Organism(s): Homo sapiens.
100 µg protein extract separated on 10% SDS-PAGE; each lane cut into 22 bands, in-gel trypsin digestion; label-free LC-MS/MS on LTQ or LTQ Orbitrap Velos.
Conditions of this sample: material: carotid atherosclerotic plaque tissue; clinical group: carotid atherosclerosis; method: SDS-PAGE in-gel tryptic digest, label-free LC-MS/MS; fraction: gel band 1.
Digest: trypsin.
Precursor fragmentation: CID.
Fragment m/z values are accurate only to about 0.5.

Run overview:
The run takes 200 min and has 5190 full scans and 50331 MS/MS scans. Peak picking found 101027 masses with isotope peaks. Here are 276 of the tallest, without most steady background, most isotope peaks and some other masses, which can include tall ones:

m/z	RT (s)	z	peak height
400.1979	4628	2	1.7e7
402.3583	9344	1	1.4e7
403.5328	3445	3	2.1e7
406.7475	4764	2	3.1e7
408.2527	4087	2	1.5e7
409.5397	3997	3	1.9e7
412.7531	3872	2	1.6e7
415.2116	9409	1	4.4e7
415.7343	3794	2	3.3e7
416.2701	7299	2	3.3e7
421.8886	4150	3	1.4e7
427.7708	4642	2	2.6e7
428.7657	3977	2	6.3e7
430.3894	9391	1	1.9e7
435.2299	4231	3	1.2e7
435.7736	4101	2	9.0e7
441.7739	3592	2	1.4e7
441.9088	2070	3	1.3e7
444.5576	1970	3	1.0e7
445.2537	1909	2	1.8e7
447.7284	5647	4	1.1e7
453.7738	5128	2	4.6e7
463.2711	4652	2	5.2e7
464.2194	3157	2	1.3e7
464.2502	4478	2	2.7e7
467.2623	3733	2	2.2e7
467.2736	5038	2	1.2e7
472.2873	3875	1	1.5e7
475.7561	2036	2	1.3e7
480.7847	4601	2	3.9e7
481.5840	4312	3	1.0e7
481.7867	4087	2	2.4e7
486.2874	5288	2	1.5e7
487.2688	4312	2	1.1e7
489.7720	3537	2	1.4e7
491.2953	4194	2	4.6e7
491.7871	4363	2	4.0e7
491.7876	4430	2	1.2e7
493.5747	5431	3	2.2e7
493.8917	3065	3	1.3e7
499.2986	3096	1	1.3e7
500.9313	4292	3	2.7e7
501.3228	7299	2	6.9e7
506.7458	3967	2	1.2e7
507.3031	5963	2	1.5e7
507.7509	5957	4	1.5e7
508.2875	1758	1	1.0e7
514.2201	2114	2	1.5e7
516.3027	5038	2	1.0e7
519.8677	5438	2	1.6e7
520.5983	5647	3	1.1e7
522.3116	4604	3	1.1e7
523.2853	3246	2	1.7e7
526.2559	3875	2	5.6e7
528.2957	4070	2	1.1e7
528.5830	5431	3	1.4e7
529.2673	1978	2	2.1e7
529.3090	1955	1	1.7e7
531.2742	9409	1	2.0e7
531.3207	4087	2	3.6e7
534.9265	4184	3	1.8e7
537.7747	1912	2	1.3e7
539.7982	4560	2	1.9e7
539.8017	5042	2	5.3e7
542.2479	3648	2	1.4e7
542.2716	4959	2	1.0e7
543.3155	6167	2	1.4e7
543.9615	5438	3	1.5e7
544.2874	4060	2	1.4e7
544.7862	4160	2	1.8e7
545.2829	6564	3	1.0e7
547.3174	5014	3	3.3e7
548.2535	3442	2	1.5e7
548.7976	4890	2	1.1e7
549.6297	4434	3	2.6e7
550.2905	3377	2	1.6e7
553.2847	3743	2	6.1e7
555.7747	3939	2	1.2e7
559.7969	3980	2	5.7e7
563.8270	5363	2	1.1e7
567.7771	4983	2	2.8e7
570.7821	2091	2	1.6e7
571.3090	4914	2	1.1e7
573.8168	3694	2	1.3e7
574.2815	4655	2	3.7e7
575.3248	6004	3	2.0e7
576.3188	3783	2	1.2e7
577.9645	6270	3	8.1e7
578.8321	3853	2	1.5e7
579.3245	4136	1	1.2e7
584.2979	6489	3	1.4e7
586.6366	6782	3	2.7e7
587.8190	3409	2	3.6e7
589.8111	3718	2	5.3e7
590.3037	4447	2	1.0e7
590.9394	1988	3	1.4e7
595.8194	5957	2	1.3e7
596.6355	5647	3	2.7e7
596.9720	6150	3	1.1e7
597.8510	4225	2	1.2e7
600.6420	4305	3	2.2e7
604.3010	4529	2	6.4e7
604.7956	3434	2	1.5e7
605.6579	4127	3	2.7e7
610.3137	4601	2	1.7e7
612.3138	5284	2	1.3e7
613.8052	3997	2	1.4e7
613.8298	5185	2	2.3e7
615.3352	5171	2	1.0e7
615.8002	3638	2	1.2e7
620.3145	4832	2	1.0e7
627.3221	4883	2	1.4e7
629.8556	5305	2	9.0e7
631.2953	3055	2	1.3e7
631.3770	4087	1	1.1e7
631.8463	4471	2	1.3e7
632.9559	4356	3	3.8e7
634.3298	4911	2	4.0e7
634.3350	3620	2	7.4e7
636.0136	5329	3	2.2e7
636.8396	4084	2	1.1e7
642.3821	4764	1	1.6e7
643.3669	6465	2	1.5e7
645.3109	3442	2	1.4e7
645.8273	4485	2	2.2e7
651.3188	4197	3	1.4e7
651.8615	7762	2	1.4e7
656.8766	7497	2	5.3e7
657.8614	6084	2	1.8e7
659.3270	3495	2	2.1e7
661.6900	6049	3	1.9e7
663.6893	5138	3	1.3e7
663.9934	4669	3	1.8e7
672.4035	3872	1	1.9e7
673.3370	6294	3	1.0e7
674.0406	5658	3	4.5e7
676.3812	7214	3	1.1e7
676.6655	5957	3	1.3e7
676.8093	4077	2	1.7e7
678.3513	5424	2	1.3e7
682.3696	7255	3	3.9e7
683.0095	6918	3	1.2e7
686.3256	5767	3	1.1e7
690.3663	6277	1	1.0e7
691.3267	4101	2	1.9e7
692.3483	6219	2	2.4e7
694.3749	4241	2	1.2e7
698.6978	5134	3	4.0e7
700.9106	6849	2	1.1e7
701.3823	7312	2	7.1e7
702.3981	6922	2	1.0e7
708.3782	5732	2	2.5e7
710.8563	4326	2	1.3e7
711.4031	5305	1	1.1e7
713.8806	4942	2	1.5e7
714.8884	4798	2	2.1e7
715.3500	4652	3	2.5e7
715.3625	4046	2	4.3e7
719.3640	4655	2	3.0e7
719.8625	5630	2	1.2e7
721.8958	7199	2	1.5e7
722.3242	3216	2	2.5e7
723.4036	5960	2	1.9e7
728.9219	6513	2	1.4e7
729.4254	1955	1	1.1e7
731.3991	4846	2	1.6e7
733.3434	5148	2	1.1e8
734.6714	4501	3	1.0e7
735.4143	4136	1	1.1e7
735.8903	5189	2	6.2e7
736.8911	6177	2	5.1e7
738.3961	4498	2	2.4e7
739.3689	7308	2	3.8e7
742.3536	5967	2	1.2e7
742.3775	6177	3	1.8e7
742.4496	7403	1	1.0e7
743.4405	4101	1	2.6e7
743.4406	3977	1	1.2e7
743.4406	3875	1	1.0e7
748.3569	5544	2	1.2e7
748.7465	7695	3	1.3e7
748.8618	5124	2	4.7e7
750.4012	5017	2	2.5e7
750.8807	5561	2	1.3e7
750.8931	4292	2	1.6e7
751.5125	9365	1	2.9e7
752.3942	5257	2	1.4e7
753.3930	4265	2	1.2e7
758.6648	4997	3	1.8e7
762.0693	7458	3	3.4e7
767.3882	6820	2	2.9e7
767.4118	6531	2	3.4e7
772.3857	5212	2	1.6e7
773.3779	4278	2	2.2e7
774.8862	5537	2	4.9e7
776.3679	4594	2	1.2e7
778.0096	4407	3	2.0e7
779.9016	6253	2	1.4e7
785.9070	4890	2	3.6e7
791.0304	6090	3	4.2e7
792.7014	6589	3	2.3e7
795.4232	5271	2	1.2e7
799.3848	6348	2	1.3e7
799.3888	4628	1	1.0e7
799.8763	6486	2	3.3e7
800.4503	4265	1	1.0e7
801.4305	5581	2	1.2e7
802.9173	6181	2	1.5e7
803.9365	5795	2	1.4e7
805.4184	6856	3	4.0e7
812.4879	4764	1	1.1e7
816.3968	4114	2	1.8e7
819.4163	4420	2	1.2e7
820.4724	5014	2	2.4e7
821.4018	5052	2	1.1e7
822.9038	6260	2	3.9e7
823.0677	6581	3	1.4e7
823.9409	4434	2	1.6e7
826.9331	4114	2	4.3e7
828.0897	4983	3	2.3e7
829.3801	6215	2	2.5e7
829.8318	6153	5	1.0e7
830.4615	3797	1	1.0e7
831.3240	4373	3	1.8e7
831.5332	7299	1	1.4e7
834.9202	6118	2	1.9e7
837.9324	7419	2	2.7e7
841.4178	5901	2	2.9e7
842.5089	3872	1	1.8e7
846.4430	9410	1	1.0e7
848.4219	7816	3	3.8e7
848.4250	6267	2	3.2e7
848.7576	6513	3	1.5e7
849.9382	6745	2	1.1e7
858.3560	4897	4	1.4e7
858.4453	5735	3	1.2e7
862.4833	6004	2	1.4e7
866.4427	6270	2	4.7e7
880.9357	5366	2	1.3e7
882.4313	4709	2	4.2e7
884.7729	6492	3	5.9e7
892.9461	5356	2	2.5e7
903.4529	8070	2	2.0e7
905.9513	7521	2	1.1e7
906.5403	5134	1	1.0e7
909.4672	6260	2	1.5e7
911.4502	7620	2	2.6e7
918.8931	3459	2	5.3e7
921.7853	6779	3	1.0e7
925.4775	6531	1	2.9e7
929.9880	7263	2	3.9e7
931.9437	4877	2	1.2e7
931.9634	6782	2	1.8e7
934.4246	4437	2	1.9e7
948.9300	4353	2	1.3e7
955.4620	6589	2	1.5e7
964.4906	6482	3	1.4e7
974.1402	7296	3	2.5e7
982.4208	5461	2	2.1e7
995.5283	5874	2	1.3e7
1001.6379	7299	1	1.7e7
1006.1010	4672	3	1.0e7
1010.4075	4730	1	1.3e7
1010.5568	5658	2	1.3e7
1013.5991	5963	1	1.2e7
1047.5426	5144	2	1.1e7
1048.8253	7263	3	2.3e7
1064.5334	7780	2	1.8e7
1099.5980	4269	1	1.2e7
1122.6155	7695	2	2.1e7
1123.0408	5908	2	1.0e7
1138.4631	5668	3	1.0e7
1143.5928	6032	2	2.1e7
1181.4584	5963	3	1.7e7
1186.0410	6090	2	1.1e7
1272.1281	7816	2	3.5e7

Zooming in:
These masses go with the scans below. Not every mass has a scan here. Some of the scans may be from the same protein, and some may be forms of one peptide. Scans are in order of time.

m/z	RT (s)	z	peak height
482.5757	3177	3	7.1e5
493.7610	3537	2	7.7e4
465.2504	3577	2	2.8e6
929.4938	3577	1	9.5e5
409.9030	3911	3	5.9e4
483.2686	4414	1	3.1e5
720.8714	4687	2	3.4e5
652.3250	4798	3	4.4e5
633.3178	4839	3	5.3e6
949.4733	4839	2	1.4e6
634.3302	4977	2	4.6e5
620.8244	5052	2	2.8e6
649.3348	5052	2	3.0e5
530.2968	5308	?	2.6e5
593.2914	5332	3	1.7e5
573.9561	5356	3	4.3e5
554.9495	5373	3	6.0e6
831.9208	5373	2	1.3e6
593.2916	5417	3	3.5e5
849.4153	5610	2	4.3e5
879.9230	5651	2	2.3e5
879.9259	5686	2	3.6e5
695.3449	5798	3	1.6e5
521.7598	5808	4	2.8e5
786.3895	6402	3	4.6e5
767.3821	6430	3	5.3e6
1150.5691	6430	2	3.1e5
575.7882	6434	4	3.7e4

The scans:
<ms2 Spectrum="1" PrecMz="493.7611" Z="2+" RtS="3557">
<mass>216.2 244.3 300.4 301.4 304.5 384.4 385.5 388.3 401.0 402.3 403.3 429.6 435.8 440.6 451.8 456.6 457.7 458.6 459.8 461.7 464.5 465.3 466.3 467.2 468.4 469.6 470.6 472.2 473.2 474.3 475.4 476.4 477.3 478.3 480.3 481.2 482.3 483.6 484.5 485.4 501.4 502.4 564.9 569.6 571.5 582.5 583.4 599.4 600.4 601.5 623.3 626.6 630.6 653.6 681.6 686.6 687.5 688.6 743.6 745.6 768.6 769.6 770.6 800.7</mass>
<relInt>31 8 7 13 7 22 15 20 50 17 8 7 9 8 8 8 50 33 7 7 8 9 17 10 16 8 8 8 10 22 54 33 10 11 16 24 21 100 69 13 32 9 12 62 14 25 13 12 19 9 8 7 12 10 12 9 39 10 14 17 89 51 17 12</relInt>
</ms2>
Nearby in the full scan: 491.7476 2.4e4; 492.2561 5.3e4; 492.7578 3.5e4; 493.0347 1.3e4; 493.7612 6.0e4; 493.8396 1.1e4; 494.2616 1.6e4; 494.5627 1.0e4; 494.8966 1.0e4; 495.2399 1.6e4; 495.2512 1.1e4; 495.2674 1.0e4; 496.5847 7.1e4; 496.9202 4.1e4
Fragment annotation: no assignments
Peptide call: no peptide assigned

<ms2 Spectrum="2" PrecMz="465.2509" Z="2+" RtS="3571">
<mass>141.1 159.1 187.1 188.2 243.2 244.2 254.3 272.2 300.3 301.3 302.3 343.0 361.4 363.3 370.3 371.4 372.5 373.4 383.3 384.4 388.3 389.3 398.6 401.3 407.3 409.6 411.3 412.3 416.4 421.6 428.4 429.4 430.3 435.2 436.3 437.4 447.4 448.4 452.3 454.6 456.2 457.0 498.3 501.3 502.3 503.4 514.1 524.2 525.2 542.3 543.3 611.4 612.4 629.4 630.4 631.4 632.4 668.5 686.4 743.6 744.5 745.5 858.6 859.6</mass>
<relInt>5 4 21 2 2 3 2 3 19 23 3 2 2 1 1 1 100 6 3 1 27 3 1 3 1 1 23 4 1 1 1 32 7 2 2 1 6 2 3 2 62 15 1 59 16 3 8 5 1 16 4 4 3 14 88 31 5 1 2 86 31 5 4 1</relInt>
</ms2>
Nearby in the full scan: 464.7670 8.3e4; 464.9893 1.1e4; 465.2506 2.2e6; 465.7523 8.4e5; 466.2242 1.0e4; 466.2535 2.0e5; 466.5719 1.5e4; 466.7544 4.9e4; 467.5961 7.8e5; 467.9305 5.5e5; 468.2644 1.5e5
Fragment annotation: y2 at 244.2; y3 at 301.3; y4 at 388.3; y5 at 501.3; y6 at 630.4; y7 at 743.6; y7++ at 372.5; y8 at 858.6; b2 at 187.1; b3 at 300.3; b4 at 429.4; b5 at 542.3; b6 at 629.4; b7 at 686.4; b4-H2O at 411.3; b6-H2O at 611.4; a2 at 159.1; a3 at 272.2; a4 at 401.3; precursor-H2O++ at 456.2; y4 iso1 at 389.3; b4-H2O iso1 at 412.3; b4 iso1 at 430.3; y5 iso1 at 502.3; b5 iso1 at 543.3; y6 iso1 at 631.4; y7 iso1 at 744.5; y8 iso1 at 859.6
Peptide call: ADIEISGPK, 99%
From: Neuroblast differentiation-associated protein AHNAK (AHNAK, Q09666)

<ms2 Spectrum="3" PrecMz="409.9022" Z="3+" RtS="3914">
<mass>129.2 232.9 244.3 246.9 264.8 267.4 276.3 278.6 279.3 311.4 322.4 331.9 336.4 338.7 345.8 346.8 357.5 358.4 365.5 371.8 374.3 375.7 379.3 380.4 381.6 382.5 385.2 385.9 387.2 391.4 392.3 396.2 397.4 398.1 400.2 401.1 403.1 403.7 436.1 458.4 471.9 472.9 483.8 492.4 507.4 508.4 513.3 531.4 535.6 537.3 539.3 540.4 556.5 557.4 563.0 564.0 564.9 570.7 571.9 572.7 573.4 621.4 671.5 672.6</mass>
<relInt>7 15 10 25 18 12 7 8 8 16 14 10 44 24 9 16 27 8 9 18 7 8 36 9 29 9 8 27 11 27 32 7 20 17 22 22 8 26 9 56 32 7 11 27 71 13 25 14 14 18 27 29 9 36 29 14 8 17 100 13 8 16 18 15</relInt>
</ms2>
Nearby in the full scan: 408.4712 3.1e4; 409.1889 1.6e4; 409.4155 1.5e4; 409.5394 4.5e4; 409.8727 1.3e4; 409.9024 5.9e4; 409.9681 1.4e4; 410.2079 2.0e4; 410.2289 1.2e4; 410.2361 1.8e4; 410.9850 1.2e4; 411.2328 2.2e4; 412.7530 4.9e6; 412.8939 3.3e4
Fragment annotation: no assignments
Peptide call: no peptide assigned

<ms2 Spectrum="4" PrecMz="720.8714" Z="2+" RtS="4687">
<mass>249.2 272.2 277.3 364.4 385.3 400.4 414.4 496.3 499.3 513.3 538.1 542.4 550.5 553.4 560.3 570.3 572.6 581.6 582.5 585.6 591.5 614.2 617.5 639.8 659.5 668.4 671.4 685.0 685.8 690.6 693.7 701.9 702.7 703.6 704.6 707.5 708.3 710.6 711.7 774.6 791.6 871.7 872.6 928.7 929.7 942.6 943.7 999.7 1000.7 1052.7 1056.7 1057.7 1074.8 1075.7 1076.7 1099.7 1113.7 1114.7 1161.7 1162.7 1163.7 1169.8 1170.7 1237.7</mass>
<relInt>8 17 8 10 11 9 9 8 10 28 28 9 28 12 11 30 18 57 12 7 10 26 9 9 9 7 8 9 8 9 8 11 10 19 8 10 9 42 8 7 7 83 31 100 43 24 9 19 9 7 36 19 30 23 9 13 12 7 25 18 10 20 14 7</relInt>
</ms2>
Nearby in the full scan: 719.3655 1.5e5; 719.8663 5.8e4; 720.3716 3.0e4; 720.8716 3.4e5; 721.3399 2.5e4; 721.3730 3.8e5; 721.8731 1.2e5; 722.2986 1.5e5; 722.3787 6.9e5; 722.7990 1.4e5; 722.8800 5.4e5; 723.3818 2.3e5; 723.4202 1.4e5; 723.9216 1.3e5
Fragment annotation: y5 at 560.3; y6 at 659.5; y7 at 774.6; y8 at 871.7; y9 at 942.6; y10 at 1056.7; y11 at 1169.8; y11++ at 585.6; y12++ at 671.4; b2 at 272.2; b3 at 385.3; b4 at 499.3; b5 at 570.3; b11 at 1237.7; y4-NH3 at 414.4; b5-NH3 at 553.4; a5 or y5-H2O at 542.4; y8 iso1 at 872.6; y9 iso1 at 943.7; y10 iso1 at 1057.7; y11 iso1 at 1170.7
Peptide call: VD[+57.0215]INAPDVEVQGK, 70%; alternatively [+57.0215]-VDINAPDVEVQGK, 5%
The site of the modification is ambiguous.
From: Neuroblast differentiation-associated protein AHNAK (AHNAK, Q09666), if the peptide is right

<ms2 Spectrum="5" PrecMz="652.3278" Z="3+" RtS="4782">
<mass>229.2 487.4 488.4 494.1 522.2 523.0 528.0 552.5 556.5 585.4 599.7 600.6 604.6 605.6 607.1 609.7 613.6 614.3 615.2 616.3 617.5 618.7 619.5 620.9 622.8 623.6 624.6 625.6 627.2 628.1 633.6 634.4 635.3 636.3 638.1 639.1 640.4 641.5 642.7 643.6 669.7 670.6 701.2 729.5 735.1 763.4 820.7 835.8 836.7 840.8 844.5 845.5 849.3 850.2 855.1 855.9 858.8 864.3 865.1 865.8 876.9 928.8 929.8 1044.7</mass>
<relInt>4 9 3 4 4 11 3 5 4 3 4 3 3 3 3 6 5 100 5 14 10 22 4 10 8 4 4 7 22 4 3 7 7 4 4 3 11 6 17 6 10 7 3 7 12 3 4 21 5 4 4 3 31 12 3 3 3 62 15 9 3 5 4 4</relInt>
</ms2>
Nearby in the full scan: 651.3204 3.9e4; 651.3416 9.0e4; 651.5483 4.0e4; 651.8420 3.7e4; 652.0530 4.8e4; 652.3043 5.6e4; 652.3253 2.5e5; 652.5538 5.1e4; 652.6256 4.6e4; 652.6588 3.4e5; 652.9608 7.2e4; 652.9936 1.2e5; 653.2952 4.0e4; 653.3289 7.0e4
Fragment annotation: y5 at 487.4; y6 at 616.3; y8 at 844.5; y11++ at 585.4; y15++ at 820.7; y16++ at 864.3; y17++ at 928.8; b2 at 229.2; b10++ at 556.5; y12++ or b11++ at 614.3; y8 iso1 at 845.5
Peptide call: VESD[+57.0215]LKGPEVDIEGPEGK, 65%
From: Neuroblast differentiation-associated protein AHNAK (AHNAK, Q09666), if the peptide is right

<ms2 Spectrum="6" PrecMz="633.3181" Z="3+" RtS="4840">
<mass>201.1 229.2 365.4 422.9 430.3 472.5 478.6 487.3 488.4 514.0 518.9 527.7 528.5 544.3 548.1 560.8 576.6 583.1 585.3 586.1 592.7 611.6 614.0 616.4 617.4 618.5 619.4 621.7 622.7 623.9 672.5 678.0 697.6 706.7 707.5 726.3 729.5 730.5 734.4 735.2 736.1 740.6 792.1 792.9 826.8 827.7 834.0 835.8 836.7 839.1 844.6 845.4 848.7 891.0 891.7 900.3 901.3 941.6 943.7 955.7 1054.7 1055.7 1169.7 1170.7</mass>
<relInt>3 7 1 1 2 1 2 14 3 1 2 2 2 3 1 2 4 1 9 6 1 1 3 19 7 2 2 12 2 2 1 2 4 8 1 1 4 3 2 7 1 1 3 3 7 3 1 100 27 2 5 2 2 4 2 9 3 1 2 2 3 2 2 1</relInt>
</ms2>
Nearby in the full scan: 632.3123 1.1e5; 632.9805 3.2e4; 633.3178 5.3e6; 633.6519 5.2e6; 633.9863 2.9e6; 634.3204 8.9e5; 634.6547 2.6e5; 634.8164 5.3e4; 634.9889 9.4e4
Fragment annotation: y5 at 487.3; y6 at 616.4; y8 at 844.6; y9 at 943.7; y12++ at 614.0; y13++ at 678.0; y15++ at 792.1; y16++ at 835.8; y17++ at 900.3; b2 at 229.2; b5 at 544.3; b10 at 1054.7; b13++ at 706.7; y17-H2O++ at 891.0; b13-H2O++ at 697.6; y11++ or b11++ at 585.3; y5 iso1 at 488.4; y6 iso1 at 617.4; y8 iso1 at 845.4; b10 iso1 at 1055.7
Peptide call: VESDLKGPEVDIEGPEGK, 99%
From: Neuroblast differentiation-associated protein AHNAK (AHNAK, Q09666)

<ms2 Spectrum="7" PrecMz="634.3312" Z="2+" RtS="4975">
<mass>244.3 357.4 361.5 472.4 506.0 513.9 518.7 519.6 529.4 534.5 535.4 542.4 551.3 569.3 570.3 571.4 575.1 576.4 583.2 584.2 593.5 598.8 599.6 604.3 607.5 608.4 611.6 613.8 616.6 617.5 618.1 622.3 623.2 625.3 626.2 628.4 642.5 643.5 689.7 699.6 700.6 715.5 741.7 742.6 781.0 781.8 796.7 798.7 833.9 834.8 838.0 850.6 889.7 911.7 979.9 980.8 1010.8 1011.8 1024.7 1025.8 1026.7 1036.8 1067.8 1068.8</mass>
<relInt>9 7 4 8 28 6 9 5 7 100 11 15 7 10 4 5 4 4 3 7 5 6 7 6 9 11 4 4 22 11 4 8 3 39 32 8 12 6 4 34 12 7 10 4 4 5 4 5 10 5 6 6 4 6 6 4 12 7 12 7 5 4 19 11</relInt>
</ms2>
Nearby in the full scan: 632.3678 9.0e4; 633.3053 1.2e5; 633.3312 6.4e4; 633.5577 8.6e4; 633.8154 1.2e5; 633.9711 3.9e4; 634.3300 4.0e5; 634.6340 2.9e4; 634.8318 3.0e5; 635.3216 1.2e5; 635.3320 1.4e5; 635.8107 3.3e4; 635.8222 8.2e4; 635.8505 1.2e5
Fragment annotation: y2 at 244.3; y3 at 357.4; y4 at 529.4; y5 at 628.4; y6 at 699.6; y7 at 798.7; y9 at 1010.8; y9++ at 506.0; y10 at 1067.8; y10++ at 534.5; b6 at 569.3; b9 at 911.7; b10 at 1024.7; y5-NH3 at 611.6; b6-H2O at 551.3; b7-H2O at 622.3; precursor-H2O++ at 625.3; b6 iso1 at 570.3; b7-H2O iso1 at 623.2; y6 iso1 at 700.6; y9 iso1 at 1011.8; b10 iso1 at 1025.8; y10 iso1 at 1068.8
Peptide call: AEGPDVAVD[+57.0215]LPK, 65%; alternatively AEGPD[+57.0215]VAVDLPK, 5%
The site of the modification is ambiguous.
From: Neuroblast differentiation-associated protein AHNAK (AHNAK, Q09666), if the peptide is right

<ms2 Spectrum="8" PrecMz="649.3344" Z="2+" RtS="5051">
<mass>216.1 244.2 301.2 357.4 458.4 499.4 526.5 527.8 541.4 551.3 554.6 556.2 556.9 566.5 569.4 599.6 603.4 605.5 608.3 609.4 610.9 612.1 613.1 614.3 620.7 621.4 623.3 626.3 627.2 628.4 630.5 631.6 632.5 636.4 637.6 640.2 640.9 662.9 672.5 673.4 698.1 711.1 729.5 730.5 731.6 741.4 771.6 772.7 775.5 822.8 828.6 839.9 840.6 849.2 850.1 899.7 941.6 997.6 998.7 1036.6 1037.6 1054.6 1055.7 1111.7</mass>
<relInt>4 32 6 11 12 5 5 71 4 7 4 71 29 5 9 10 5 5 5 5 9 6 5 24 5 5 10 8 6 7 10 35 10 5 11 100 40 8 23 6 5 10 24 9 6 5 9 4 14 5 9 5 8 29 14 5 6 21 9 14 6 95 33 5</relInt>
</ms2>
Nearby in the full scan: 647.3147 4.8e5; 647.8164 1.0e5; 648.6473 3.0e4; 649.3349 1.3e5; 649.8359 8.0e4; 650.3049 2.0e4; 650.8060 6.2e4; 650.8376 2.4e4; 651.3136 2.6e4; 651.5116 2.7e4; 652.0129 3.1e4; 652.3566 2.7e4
Fragment annotation: no assignments
Peptide call: no confident match

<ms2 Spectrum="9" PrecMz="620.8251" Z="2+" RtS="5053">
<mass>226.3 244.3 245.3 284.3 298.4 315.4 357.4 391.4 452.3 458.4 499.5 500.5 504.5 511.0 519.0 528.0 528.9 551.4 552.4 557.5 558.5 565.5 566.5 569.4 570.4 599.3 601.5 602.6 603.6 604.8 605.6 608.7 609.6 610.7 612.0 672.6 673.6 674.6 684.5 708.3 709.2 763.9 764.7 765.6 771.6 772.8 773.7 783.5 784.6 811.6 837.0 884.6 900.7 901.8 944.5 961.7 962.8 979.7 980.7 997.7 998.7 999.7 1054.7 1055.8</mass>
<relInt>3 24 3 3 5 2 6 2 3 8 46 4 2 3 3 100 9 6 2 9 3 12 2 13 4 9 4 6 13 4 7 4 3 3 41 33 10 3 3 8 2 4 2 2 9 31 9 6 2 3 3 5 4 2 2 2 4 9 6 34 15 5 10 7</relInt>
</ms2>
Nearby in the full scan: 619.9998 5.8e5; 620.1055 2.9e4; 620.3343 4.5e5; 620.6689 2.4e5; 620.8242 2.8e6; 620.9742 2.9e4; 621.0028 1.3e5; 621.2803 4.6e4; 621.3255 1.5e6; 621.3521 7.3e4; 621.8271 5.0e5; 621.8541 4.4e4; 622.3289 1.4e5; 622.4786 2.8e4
Fragment annotation: y3 at 357.4; y4 at 458.4; y5 at 557.5; y6 at 672.6; y7 at 771.6; y8 at 900.7; y9 at 997.7; y9++ at 499.5; y10 at 1054.7; y10++ at 528.0; b6 at 569.4; b7 at 684.5; b8 at 783.5; b9 at 884.6; b5-H2O at 452.3; b6-H2O at 551.4; y2 or b3 at 244.3; y9-H2O or b10-H2O at 979.7; precursor-H2O++ at 612.0; b6-H2O iso1 at 552.4; y5 iso1 at 558.5; b6 iso1 at 570.4; y6 iso1 at 673.6; b8 iso1 at 784.6; y8 iso1 at 901.8; y9 iso1 at 998.7; y10 iso1 at 1055.8
Peptide call: GEGPEVDVTLPK, 99%
From: Neuroblast differentiation-associated protein AHNAK (AHNAK, Q09666)

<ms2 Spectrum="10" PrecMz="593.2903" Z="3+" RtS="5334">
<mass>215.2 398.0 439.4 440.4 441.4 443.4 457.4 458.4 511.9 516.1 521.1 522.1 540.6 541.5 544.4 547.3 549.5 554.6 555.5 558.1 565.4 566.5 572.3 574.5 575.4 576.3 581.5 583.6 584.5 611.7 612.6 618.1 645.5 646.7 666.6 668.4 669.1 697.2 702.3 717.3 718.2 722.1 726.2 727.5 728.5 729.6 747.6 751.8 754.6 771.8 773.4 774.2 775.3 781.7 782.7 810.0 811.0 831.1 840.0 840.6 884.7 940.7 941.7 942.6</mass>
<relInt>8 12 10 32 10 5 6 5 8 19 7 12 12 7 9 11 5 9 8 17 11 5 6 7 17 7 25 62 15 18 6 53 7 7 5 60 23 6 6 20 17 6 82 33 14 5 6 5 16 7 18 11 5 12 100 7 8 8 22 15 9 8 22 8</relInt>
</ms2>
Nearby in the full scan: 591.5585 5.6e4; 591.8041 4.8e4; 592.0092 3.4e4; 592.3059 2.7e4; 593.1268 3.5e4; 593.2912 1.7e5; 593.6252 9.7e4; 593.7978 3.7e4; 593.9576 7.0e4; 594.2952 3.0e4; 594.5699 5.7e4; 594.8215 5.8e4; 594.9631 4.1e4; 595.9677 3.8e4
Fragment annotation: y9++ at 511.9; y11++ at 618.1; y12++ at 668.4; y13++ at 726.2; y14++ at 782.7; y14+++ at 522.1; y15++ at 840.0; b2 at 215.2; b4 at 443.4; b5 at 544.4; b10++ at 549.5
Peptide call: VDIDTPDIDIH[+57.0215]GPEGK, 25%; alternatively VDIDTPDIDIHGPE[+57.0215]GK, 25%; alternatively VDIDTPDID[+57.0215]IHGPEGK, 15%
The site of the modification is ambiguous.
From: Neuroblast differentiation-associated protein AHNAK (AHNAK, Q09666), if the peptide is right

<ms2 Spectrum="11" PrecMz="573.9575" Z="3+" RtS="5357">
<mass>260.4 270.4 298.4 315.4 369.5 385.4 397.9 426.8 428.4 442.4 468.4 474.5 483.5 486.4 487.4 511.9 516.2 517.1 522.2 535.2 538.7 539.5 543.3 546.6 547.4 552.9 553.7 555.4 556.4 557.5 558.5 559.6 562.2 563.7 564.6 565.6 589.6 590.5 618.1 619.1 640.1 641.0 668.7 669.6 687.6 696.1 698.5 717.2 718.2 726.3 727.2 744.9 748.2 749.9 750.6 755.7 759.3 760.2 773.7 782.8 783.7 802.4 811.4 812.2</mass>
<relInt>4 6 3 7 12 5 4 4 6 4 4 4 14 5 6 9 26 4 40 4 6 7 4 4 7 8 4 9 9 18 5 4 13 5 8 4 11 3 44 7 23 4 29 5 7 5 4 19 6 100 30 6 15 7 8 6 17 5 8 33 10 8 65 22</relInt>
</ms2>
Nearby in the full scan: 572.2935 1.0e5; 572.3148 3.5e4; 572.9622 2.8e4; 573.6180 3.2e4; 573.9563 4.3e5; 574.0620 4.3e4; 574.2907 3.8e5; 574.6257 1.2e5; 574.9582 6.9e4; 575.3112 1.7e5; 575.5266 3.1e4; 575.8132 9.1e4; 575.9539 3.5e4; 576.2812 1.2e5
Fragment annotation: y5 at 487.4; y7++ at 369.5; y11++ at 618.1; y12++ at 668.7; y13++ at 726.3; y14++ at 782.8; y14+++ at 522.2; y15++ at 811.4; b5 at 486.4; b14++ at 759.3; y9++ or b9-H2O++ at 483.5
Peptide call: VGIDTPD[+57.0215]IDIHGPEGK, 40%; alternatively VGIDTPDIDIH[+57.0215]GPEGK, 10%; alternatively VGIDTPDID[+57.0215]IHGPEGK, 5%
The site of the modification is ambiguous.
From: Neuroblast differentiation-associated protein AHNAK (AHNAK, Q09666), if the peptide is right

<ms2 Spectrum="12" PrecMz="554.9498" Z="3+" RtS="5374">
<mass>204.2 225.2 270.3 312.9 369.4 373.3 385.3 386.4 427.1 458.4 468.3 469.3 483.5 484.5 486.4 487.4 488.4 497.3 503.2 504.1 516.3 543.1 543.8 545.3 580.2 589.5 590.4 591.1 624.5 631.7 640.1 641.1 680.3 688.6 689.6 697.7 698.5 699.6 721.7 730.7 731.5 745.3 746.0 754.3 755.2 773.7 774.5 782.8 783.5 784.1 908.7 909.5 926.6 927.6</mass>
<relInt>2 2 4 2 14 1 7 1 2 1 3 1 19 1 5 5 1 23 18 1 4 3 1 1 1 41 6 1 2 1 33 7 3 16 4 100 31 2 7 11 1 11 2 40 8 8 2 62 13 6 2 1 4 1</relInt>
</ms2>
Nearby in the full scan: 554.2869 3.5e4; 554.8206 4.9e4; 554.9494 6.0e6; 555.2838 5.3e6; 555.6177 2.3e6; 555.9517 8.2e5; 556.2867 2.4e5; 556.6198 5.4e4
Fragment annotation: y2 at 204.2; y7++ at 369.4; y9++ at 483.5; y11++ at 589.5; y12++ at 640.1; y13++ at 697.7; y14++ at 754.3; y14+++ at 503.2; y15++ at 782.8; b3 at 270.3; b4 at 385.3; b5 at 486.4; b9 at 926.6; b14++ at 730.7; y13-H2O++ at 688.6; y14-H2O++ at 745.3; y14-H2O+++ at 497.3; b5-H2O at 468.3; b4 iso1 at 386.4; b5-H2O iso1 at 469.3; b9 iso1 at 927.6
Peptide call: VGIDTPDIDIHGPEGK, 99%
From: Neuroblast differentiation-associated protein AHNAK (AHNAK, Q09666)

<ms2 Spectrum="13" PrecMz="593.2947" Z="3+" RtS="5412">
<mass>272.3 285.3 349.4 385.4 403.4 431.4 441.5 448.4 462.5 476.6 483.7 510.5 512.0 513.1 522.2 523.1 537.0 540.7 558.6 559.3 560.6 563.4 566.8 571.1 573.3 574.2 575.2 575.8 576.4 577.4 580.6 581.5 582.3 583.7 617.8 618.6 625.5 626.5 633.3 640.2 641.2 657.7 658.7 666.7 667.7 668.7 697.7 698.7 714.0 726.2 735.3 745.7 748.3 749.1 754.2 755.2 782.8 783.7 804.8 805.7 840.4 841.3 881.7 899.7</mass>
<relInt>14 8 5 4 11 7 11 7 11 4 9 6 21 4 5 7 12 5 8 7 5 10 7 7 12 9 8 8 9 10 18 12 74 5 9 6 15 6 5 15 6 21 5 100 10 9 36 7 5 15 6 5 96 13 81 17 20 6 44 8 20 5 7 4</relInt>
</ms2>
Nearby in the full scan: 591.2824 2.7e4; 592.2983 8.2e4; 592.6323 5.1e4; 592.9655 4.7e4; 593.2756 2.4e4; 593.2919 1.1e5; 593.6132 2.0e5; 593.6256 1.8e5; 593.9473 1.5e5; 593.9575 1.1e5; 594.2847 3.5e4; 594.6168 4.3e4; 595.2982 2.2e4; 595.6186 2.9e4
Fragment annotation: no assignments
Peptide call: no confident match

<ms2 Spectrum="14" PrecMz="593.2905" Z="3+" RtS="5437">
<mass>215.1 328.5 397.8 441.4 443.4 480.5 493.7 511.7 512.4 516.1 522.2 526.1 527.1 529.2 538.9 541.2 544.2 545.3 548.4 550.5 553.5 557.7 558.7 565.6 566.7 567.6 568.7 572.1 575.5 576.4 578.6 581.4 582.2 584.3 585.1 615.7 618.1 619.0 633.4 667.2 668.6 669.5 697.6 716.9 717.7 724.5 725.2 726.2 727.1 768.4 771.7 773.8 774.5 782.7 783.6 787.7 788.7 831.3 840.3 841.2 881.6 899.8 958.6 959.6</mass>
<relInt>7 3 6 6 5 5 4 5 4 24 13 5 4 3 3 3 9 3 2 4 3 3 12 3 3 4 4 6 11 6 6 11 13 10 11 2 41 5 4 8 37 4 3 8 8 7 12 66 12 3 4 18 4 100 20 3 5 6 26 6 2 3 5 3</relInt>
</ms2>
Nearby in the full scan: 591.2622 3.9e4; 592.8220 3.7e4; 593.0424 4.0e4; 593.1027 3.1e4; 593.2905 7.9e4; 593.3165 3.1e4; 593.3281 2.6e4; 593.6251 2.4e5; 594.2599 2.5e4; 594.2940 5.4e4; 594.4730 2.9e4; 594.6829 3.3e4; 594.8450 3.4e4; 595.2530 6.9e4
Fragment annotation: y11++ at 618.1; y12++ at 668.6; y13++ at 726.2; y14++ at 782.7; y14+++ at 522.2; y15++ at 840.3; b2 at 215.1; b5 at 544.2; y13-H2O++ at 716.9; y14-H2O+++ or a5 at 516.1; y14-H2O++ or y14-NH3++ at 773.8; b5 iso1 at 545.3
Peptide call: VDIDTPDIDIH[+57.0215]GPEGK, 35%; alternatively VDIDTPDIDIHGPE[+57.0215]GK, 25%; alternatively VDIDTPDID[+57.0215]IHGPEGK, 10%
The site of the modification is ambiguous.
From: Neuroblast differentiation-associated protein AHNAK (AHNAK, Q09666), if the peptide is right

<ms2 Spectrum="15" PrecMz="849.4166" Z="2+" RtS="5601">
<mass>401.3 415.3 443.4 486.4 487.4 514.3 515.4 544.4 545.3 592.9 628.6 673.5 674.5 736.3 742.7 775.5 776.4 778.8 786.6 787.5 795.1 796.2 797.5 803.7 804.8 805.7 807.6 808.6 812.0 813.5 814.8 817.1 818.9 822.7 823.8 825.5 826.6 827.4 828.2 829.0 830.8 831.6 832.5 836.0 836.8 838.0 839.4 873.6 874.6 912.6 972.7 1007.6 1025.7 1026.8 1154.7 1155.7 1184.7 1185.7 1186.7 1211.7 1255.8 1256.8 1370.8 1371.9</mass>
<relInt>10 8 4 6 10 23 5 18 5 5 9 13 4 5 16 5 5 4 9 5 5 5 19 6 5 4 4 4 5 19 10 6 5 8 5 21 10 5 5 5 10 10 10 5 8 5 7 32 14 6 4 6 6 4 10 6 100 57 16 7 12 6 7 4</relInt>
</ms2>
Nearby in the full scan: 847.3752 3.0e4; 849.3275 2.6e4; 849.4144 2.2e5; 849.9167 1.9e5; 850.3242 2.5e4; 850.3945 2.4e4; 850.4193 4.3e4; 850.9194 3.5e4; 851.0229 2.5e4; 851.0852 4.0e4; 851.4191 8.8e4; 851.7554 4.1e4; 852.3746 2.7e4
Fragment annotation: y4 at 487.4; y5 at 544.4; y6 at 673.5; y7 at 786.6; y8 at 873.6; y9 at 972.7; y11 at 1184.7; y12 at 1255.8; y12++ at 628.6; y13 at 1370.8; y14++ at 742.7; b4 at 443.4; b5 at 514.3; b8 at 825.5; b9 at 912.6; b10 at 1025.7; b11 at 1154.7; b12 at 1211.7; b8-H2O at 807.6; b10-H2O at 1007.6; a4 at 415.3; a5 at 486.4; a8 at 797.5; b5 iso1 at 515.4; y5 iso1 at 545.3; y6 iso1 at 674.5; y7 iso1 at 787.5; b8 iso1 at 826.6; y8 iso1 at 874.6; b10 iso1 at 1026.8; b11 iso1 at 1155.7; y11 iso1 at 1185.7; y12 iso1 at 1256.8; y13 iso1 at 1371.9
Peptide call: VDIDAPDVSIEGPD[+57.0215]AK, 70%
From: Neuroblast differentiation-associated protein AHNAK (AHNAK, Q09666), if the peptide is right

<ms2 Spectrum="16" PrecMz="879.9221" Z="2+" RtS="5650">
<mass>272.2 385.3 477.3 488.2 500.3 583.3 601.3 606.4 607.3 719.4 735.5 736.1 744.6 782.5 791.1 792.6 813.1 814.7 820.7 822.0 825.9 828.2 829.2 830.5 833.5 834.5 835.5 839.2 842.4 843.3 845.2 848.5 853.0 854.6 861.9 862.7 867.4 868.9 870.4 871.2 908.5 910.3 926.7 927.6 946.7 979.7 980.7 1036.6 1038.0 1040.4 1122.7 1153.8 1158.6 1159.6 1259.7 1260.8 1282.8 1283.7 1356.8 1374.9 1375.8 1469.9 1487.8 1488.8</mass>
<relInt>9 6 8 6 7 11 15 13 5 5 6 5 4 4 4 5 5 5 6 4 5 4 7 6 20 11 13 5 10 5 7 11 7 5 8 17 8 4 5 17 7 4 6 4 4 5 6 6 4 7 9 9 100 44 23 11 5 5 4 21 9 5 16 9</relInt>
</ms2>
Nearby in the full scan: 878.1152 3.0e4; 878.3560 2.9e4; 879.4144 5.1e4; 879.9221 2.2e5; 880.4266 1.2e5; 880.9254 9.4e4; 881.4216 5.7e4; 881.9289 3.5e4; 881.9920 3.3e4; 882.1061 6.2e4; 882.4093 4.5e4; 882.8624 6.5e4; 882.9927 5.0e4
Fragment annotation: y5 at 477.3; y6 at 606.4; y7 at 719.4; y8 at 833.5; y9 at 946.7; y11 at 1158.6; y12 at 1259.7; y13 at 1374.9; y14 at 1487.8; y14++ at 744.6; y15++ at 830.5; b2 at 272.2; b3 at 385.3; b4 at 500.3; b5 at 601.3; b8 at 926.7; b9 at 1040.4; b10 at 1153.8; b11 at 1282.8; y13-H2O at 1356.8; y14-H2O at 1469.9; b5-H2O at 583.3; b8-H2O at 908.5; precursor-H2O++ at 871.2; y6 iso1 at 607.3; y8 iso1 at 834.5; b8 iso1 at 927.6; y11 iso1 at 1159.6; y12 iso1 at 1260.8; b11 iso1 at 1283.7; y13 iso1 at 1375.8; y14 iso1 at 1488.8
Peptide call: VD[+57.0215]IDTPDINIEGSEGK, 55%; alternatively [+57.0215]-VDIDTPDINIEGSEGK, 15%
The site of the modification is ambiguous.
From: Neuroblast differentiation-associated protein AHNAK (AHNAK, Q09666), if the peptide is right

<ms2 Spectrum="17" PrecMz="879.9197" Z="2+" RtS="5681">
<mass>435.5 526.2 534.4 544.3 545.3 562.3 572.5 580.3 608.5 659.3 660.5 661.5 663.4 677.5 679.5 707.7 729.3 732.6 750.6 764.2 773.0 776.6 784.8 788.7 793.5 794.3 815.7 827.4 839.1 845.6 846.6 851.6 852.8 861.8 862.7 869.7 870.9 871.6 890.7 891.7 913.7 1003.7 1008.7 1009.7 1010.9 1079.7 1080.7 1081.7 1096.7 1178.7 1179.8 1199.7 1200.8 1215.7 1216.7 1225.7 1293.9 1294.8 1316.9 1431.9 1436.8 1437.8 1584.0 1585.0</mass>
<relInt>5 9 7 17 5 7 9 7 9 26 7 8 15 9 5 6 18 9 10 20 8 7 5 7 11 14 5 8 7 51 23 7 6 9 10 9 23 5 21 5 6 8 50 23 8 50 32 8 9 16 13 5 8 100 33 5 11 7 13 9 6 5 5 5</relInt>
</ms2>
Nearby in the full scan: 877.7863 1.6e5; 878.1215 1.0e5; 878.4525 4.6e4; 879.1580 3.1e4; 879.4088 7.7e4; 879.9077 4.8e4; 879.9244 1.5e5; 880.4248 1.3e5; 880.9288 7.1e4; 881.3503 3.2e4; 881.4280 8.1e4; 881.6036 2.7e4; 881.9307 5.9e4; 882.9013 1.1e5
Fragment annotation: y5 at 534.4; y6 at 663.4; y7 at 776.6; y8 at 890.7; y9 at 1003.7; y11 at 1215.7; y11++ at 608.5; y12 at 1316.9; y13 at 1431.9; y14++ at 773.0; b5 at 544.3; b8 at 869.7; b10 at 1096.7; b11 at 1225.7; y14-H2O++ at 764.2; b5-H2O at 526.2; b8-H2O at 851.6; b10-NH3 at 1079.7; precursor-H2O++ at 870.9; b5 iso1 at 545.3; y8 iso1 at 891.7; b10-NH3 iso1 at 1080.7; y11 iso1 at 1216.7
Peptide call: VDIDTPDINIEGSE[+57.0215]GK, 65%
From: Neuroblast differentiation-associated protein AHNAK (AHNAK, Q09666), if the peptide is right

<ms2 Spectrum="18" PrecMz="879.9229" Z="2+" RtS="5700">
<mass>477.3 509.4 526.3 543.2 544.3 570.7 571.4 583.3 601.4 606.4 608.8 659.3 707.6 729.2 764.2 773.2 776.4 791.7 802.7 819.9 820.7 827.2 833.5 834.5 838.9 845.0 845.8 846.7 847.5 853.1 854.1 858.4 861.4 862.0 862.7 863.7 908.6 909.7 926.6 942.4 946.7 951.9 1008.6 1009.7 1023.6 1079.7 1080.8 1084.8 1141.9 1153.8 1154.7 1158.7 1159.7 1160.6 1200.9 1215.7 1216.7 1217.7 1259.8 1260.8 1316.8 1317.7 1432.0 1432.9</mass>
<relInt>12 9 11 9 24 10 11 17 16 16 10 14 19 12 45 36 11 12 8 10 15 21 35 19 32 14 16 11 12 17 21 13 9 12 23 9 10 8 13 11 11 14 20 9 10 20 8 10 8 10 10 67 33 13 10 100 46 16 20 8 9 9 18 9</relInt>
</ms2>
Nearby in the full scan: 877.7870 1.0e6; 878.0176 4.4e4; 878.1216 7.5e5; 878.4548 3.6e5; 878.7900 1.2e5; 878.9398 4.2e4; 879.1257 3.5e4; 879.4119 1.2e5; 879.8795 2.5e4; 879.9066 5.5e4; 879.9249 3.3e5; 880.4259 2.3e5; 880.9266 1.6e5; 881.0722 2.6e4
Fragment annotation: y5 at 477.3; y6 at 606.4; y8 at 833.5; y9 at 946.7; y11 at 1215.7; y12 at 1316.8; y14++ at 773.2; b5 at 544.3; b8 at 926.6; b10 at 1153.8; b5-H2O at 526.3; b8-H2O at 908.6; b9-NH3 at 1023.6; y8 iso1 at 834.5; y11 iso1 at 1216.7; y12 iso1 at 1317.7
Peptide call: VDIDTPD[+57.0215]INIEGSEGK, 45%; alternatively VDID[+57.0215]TPDINIEGSEGK, 20%
The site of the modification is ambiguous.
From: Neuroblast differentiation-associated protein AHNAK (AHNAK, Q09666), if the peptide is right

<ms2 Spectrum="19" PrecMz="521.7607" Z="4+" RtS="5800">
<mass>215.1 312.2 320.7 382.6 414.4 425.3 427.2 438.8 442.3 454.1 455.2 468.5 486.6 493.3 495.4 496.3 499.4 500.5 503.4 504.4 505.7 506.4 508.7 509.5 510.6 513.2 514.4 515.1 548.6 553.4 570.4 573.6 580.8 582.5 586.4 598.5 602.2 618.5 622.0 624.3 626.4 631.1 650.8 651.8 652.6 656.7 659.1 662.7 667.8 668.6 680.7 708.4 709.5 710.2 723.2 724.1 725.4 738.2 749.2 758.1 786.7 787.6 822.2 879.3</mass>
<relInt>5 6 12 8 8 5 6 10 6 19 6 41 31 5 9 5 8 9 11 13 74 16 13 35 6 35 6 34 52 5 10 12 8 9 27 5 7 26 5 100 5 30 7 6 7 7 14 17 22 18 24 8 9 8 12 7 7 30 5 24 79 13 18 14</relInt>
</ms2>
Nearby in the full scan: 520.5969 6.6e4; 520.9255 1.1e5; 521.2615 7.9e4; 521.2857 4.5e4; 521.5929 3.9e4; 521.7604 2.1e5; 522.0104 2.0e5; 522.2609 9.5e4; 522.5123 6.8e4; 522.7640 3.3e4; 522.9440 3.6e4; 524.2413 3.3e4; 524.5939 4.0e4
Fragment annotation: y4++ at 320.7; y9++ at 573.6; y10++ at 631.1; y11++ at 680.7; y12++ at 738.2; y13++ at 786.7; y14++ at 822.2; y14+++ at 548.6; y15++ at 879.3; y15+++ at 586.4; y16+++ at 624.3; y17+++ at 662.7; b2 at 215.1; b4 at 442.3; b5 at 513.2; b7 at 725.4; b14++ at 723.2; b5-H2O at 495.4; y3 or y11+++ at 454.1
Peptide call: VDINAPDVDVHGPDWH[+57.0215]LK, 65%
From: Neuroblast differentiation-associated protein AHNAK (AHNAK, Q09666), if the peptide is right

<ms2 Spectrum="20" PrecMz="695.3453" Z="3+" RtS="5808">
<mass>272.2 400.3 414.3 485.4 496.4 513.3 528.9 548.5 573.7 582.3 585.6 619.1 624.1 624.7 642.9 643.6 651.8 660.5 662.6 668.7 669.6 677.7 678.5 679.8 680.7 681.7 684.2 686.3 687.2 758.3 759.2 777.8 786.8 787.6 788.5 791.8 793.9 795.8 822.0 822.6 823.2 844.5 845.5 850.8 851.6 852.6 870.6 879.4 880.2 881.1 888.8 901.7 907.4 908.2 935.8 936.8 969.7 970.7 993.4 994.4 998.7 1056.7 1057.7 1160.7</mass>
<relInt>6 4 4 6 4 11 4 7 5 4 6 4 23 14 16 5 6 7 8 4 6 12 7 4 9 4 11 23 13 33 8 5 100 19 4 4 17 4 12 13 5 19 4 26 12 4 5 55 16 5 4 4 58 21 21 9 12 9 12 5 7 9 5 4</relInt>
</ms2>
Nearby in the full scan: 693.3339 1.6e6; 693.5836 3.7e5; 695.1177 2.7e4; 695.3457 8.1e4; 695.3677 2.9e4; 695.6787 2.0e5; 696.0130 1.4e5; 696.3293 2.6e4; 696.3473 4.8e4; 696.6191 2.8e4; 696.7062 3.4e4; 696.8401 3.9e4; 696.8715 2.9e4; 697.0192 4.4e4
Fragment annotation: y11++ at 651.8; y13++ at 786.8; y14++ at 822.0; y15++ at 879.4; y16++ at 935.8; y16+++ at 624.1; y17++ at 993.4; b5 at 513.3; b15++ at 844.5; b17++ at 969.7; y11-H2O++ at 642.9
Peptide call: VDINAPD[+57.0215]VDVHGPDWHLK, 45%; alternatively VDINAPDVDVH[+57.0215]GPDWHLK, 15%; alternatively VDINAPDVD[+57.0215]VHGPDWHLK, 5%
The site of the modification is ambiguous.
From: Neuroblast differentiation-associated protein AHNAK (AHNAK, Q09666), if the peptide is right

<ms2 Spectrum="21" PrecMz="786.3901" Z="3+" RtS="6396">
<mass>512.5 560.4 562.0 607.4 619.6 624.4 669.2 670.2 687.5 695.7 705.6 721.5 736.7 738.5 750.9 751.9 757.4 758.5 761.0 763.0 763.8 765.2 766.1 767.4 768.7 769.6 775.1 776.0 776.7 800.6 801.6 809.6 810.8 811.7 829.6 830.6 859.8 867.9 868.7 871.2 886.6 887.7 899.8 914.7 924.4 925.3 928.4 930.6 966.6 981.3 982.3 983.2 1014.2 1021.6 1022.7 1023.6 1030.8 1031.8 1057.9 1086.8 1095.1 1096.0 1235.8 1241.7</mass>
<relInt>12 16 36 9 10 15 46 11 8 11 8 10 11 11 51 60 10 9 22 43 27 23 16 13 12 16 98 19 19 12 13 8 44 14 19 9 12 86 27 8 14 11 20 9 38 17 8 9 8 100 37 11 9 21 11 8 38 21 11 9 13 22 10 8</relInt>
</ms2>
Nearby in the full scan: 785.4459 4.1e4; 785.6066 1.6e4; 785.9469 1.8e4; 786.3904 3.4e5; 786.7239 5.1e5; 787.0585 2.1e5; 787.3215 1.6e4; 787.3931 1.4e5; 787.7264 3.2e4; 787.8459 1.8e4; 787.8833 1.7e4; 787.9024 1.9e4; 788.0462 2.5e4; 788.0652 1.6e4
Fragment annotation: y4 at 560.4; y6 at 829.6; y7 at 886.6; y8++ at 512.5; y9++ at 562.0; y10++ at 619.6; y11++ at 669.2; y13++ at 775.1; y14++ at 810.8; y15++ at 867.9; y16++ at 924.4; y17++ at 981.3; y18++ at 1030.8; y18+++ at 687.5; y19++ at 1095.1; y20+++ at 763.0; b6 at 624.4; b7 at 738.5; b8 at 809.6; b12 at 1235.8; b14++ at 736.7; b15++ at 765.2; b17++ at 899.8; b10 or y18-H2O++ at 1021.6; y6 iso1 at 830.6
Peptide call: APEVNLNAPDVDVHGPD[+57.0215]WNLK, 60%; alternatively APEVNLNAPDVDVH[+57.0215]GPDWNLK, 10%
The site of the modification is ambiguous.
From: Neuroblast differentiation-associated protein AHNAK (AHNAK, Q09666), if the peptide is right

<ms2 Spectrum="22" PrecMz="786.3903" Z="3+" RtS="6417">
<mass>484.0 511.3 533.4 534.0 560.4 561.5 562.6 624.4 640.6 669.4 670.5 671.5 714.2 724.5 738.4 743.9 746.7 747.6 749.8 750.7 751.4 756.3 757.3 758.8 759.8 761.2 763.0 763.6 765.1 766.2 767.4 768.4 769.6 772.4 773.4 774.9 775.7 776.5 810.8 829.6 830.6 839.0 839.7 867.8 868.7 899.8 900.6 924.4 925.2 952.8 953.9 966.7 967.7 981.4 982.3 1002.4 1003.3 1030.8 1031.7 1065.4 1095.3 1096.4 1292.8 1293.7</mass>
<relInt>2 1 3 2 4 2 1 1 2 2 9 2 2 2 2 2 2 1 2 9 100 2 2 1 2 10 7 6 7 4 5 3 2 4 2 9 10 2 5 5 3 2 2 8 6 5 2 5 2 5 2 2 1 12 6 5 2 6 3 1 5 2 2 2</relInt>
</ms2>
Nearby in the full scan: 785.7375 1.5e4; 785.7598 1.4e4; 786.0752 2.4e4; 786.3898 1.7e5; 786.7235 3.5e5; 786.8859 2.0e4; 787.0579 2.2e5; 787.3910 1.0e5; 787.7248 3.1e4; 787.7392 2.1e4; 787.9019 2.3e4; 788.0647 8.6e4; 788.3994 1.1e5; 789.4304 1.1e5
Fragment annotation: y4 at 560.4; y6 at 772.4; y7 at 829.6; y8 at 966.7; y11++ at 640.6; y13++ at 774.9; y15++ at 867.8; y17++ at 981.4; y18++ at 1030.8; y19++ at 1095.3; b14++ at 765.1; b17++ at 899.8; y4 iso1 at 561.5; y6 iso1 at 773.4; y7 iso1 at 830.6; y8 iso1 at 967.7
Peptide call: APEVNLNAPD[+57.0215]VDVHGPDWNLK, 45%; alternatively APEVNLNAPDVD[+57.0215]VHGPDWNLK, 25%
The site of the modification is ambiguous.
From: Neuroblast differentiation-associated protein AHNAK (AHNAK, Q09666), if the peptide is right

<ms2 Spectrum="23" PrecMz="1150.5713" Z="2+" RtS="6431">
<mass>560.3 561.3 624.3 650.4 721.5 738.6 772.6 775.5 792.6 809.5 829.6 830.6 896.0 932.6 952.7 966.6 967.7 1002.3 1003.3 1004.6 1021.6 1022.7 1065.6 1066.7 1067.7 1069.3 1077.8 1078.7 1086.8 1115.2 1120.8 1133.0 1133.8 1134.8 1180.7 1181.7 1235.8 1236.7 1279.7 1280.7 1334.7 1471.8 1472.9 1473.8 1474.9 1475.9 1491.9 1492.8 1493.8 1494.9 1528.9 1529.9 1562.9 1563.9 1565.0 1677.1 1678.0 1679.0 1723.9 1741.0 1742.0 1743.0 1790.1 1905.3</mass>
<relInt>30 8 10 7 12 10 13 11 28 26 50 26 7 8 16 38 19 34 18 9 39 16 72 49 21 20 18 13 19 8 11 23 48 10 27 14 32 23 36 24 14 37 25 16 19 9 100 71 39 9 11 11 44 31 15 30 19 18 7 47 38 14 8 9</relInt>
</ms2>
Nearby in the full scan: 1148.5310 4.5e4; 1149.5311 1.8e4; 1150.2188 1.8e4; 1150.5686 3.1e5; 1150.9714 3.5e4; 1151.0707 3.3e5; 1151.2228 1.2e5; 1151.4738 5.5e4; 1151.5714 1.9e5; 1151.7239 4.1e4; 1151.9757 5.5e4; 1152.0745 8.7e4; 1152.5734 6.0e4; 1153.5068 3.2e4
Fragment annotation: y4 at 560.3; y6 at 772.6; y7 at 829.6; y8 at 966.6; y9 at 1065.6; y10 at 1180.7; y11 at 1279.7; y13 at 1491.9; y14 at 1562.9; y16 at 1790.1; y17++ at 952.7; y18++ at 1002.3; y20++ at 1115.2; b7 at 738.6; b8 at 809.5; b10 at 1021.6; b11 at 1120.8; b12 at 1235.8; b13 at 1334.7; b14 at 1471.8; b15 at 1528.9; b17 at 1741.0; b20++ at 1077.8; y13-NH3 at 1474.9; b7-NH3 at 721.5; b8-NH3 at 792.6; b10-NH3 at 1004.6; b17-NH3 at 1723.9; y4 iso1 at 561.3; y7 iso1 at 830.6; y8 iso1 at 967.7; b10 iso1 at 1022.7; y9 iso1 at 1066.7; y10 iso1 at 1181.7; b12 iso1 at 1236.7; y11 iso1 at 1280.7; b14 iso1 at 1472.9; y13-NH3 iso1 at 1475.9; y13 iso1 at 1492.8; b15 iso1 at 1529.9; y14 iso1 at 1563.9; b17 iso1 at 1742.0
Peptide call: APEVNLNAPDVDVHGPDWNLK, 99%
From: Neuroblast differentiation-associated protein AHNAK (AHNAK, Q09666)

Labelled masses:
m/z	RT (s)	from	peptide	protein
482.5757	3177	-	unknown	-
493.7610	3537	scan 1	unknown	-
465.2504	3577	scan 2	ADIEISGPK	AHNAK
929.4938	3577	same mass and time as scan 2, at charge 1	ADIEISGPK	AHNAK
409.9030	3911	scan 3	unknown	-
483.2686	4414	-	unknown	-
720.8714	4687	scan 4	VD[+57.0215]INAPDVEVQGK (uncertain)	AHNAK, if the peptide is right
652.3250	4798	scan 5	VESD[+57.0215]LKGPEVDIEGPEGK (uncertain)	AHNAK, if the peptide is right
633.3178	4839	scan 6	VESDLKGPEVDIEGPEGK	AHNAK
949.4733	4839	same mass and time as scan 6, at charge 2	VESDLKGPEVDIEGPEGK	AHNAK
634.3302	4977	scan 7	AEGPDVAVD[+57.0215]LPK (uncertain)	AHNAK, if the peptide is right
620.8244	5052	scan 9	GEGPEVDVTLPK	AHNAK
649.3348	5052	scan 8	unknown	-
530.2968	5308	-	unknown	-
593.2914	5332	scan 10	VDIDTPDIDIH[+57.0215]GPEGK (only a guess)	AHNAK, if the peptide is right
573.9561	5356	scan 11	VGIDTPD[+57.0215]IDIHGPEGK (only a guess)	AHNAK, if the peptide is right
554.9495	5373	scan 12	VGIDTPDIDIHGPEGK	AHNAK
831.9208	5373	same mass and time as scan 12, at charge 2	VGIDTPDIDIHGPEGK	AHNAK
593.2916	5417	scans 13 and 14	VDIDTPDIDIH[+57.0215]GPEGK (only a guess)	AHNAK, if the peptide is right
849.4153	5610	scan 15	VDIDAPDVSIEGPD[+57.0215]AK (uncertain)	AHNAK, if the peptide is right
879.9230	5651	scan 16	VD[+57.0215]IDTPDINIEGSEGK (uncertain)	AHNAK, if the peptide is right
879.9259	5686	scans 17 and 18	VDIDTPDINIEGSE[+57.0215]GK (uncertain)	AHNAK, if the peptide is right
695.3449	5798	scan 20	VDINAPD[+57.0215]VDVHGPDWHLK (only a guess)	AHNAK, if the peptide is right
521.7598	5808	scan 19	VDINAPDVDVHGPDWH[+57.0215]LK (uncertain)	AHNAK, if the peptide is right
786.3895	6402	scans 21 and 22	APEVNLNAPDVDVHGPD[+57.0215]WNLK (uncertain)	AHNAK, if the peptide is right
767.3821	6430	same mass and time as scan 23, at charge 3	APEVNLNAPDVDVHGPDWNLK	AHNAK
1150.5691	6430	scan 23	APEVNLNAPDVDVHGPDWNLK	AHNAK
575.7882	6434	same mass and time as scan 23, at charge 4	APEVNLNAPDVDVHGPDWNLK	AHNAK

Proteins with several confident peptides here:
- Scans 2, 6, 9, 12 and 23: 5 peptides of Neuroblast differentiation-associated protein AHNAK (AHNAK, Q09666). These scans cover residues 3453-3473, 3617-3628, 4343-4351, 4484-4501 and 4560-4575 of its 5890 residues. Scans 4, 5, 7, 10, 11, 14, 15, 16, 17, 18, 19, 20, 21 and 22 may belong here too.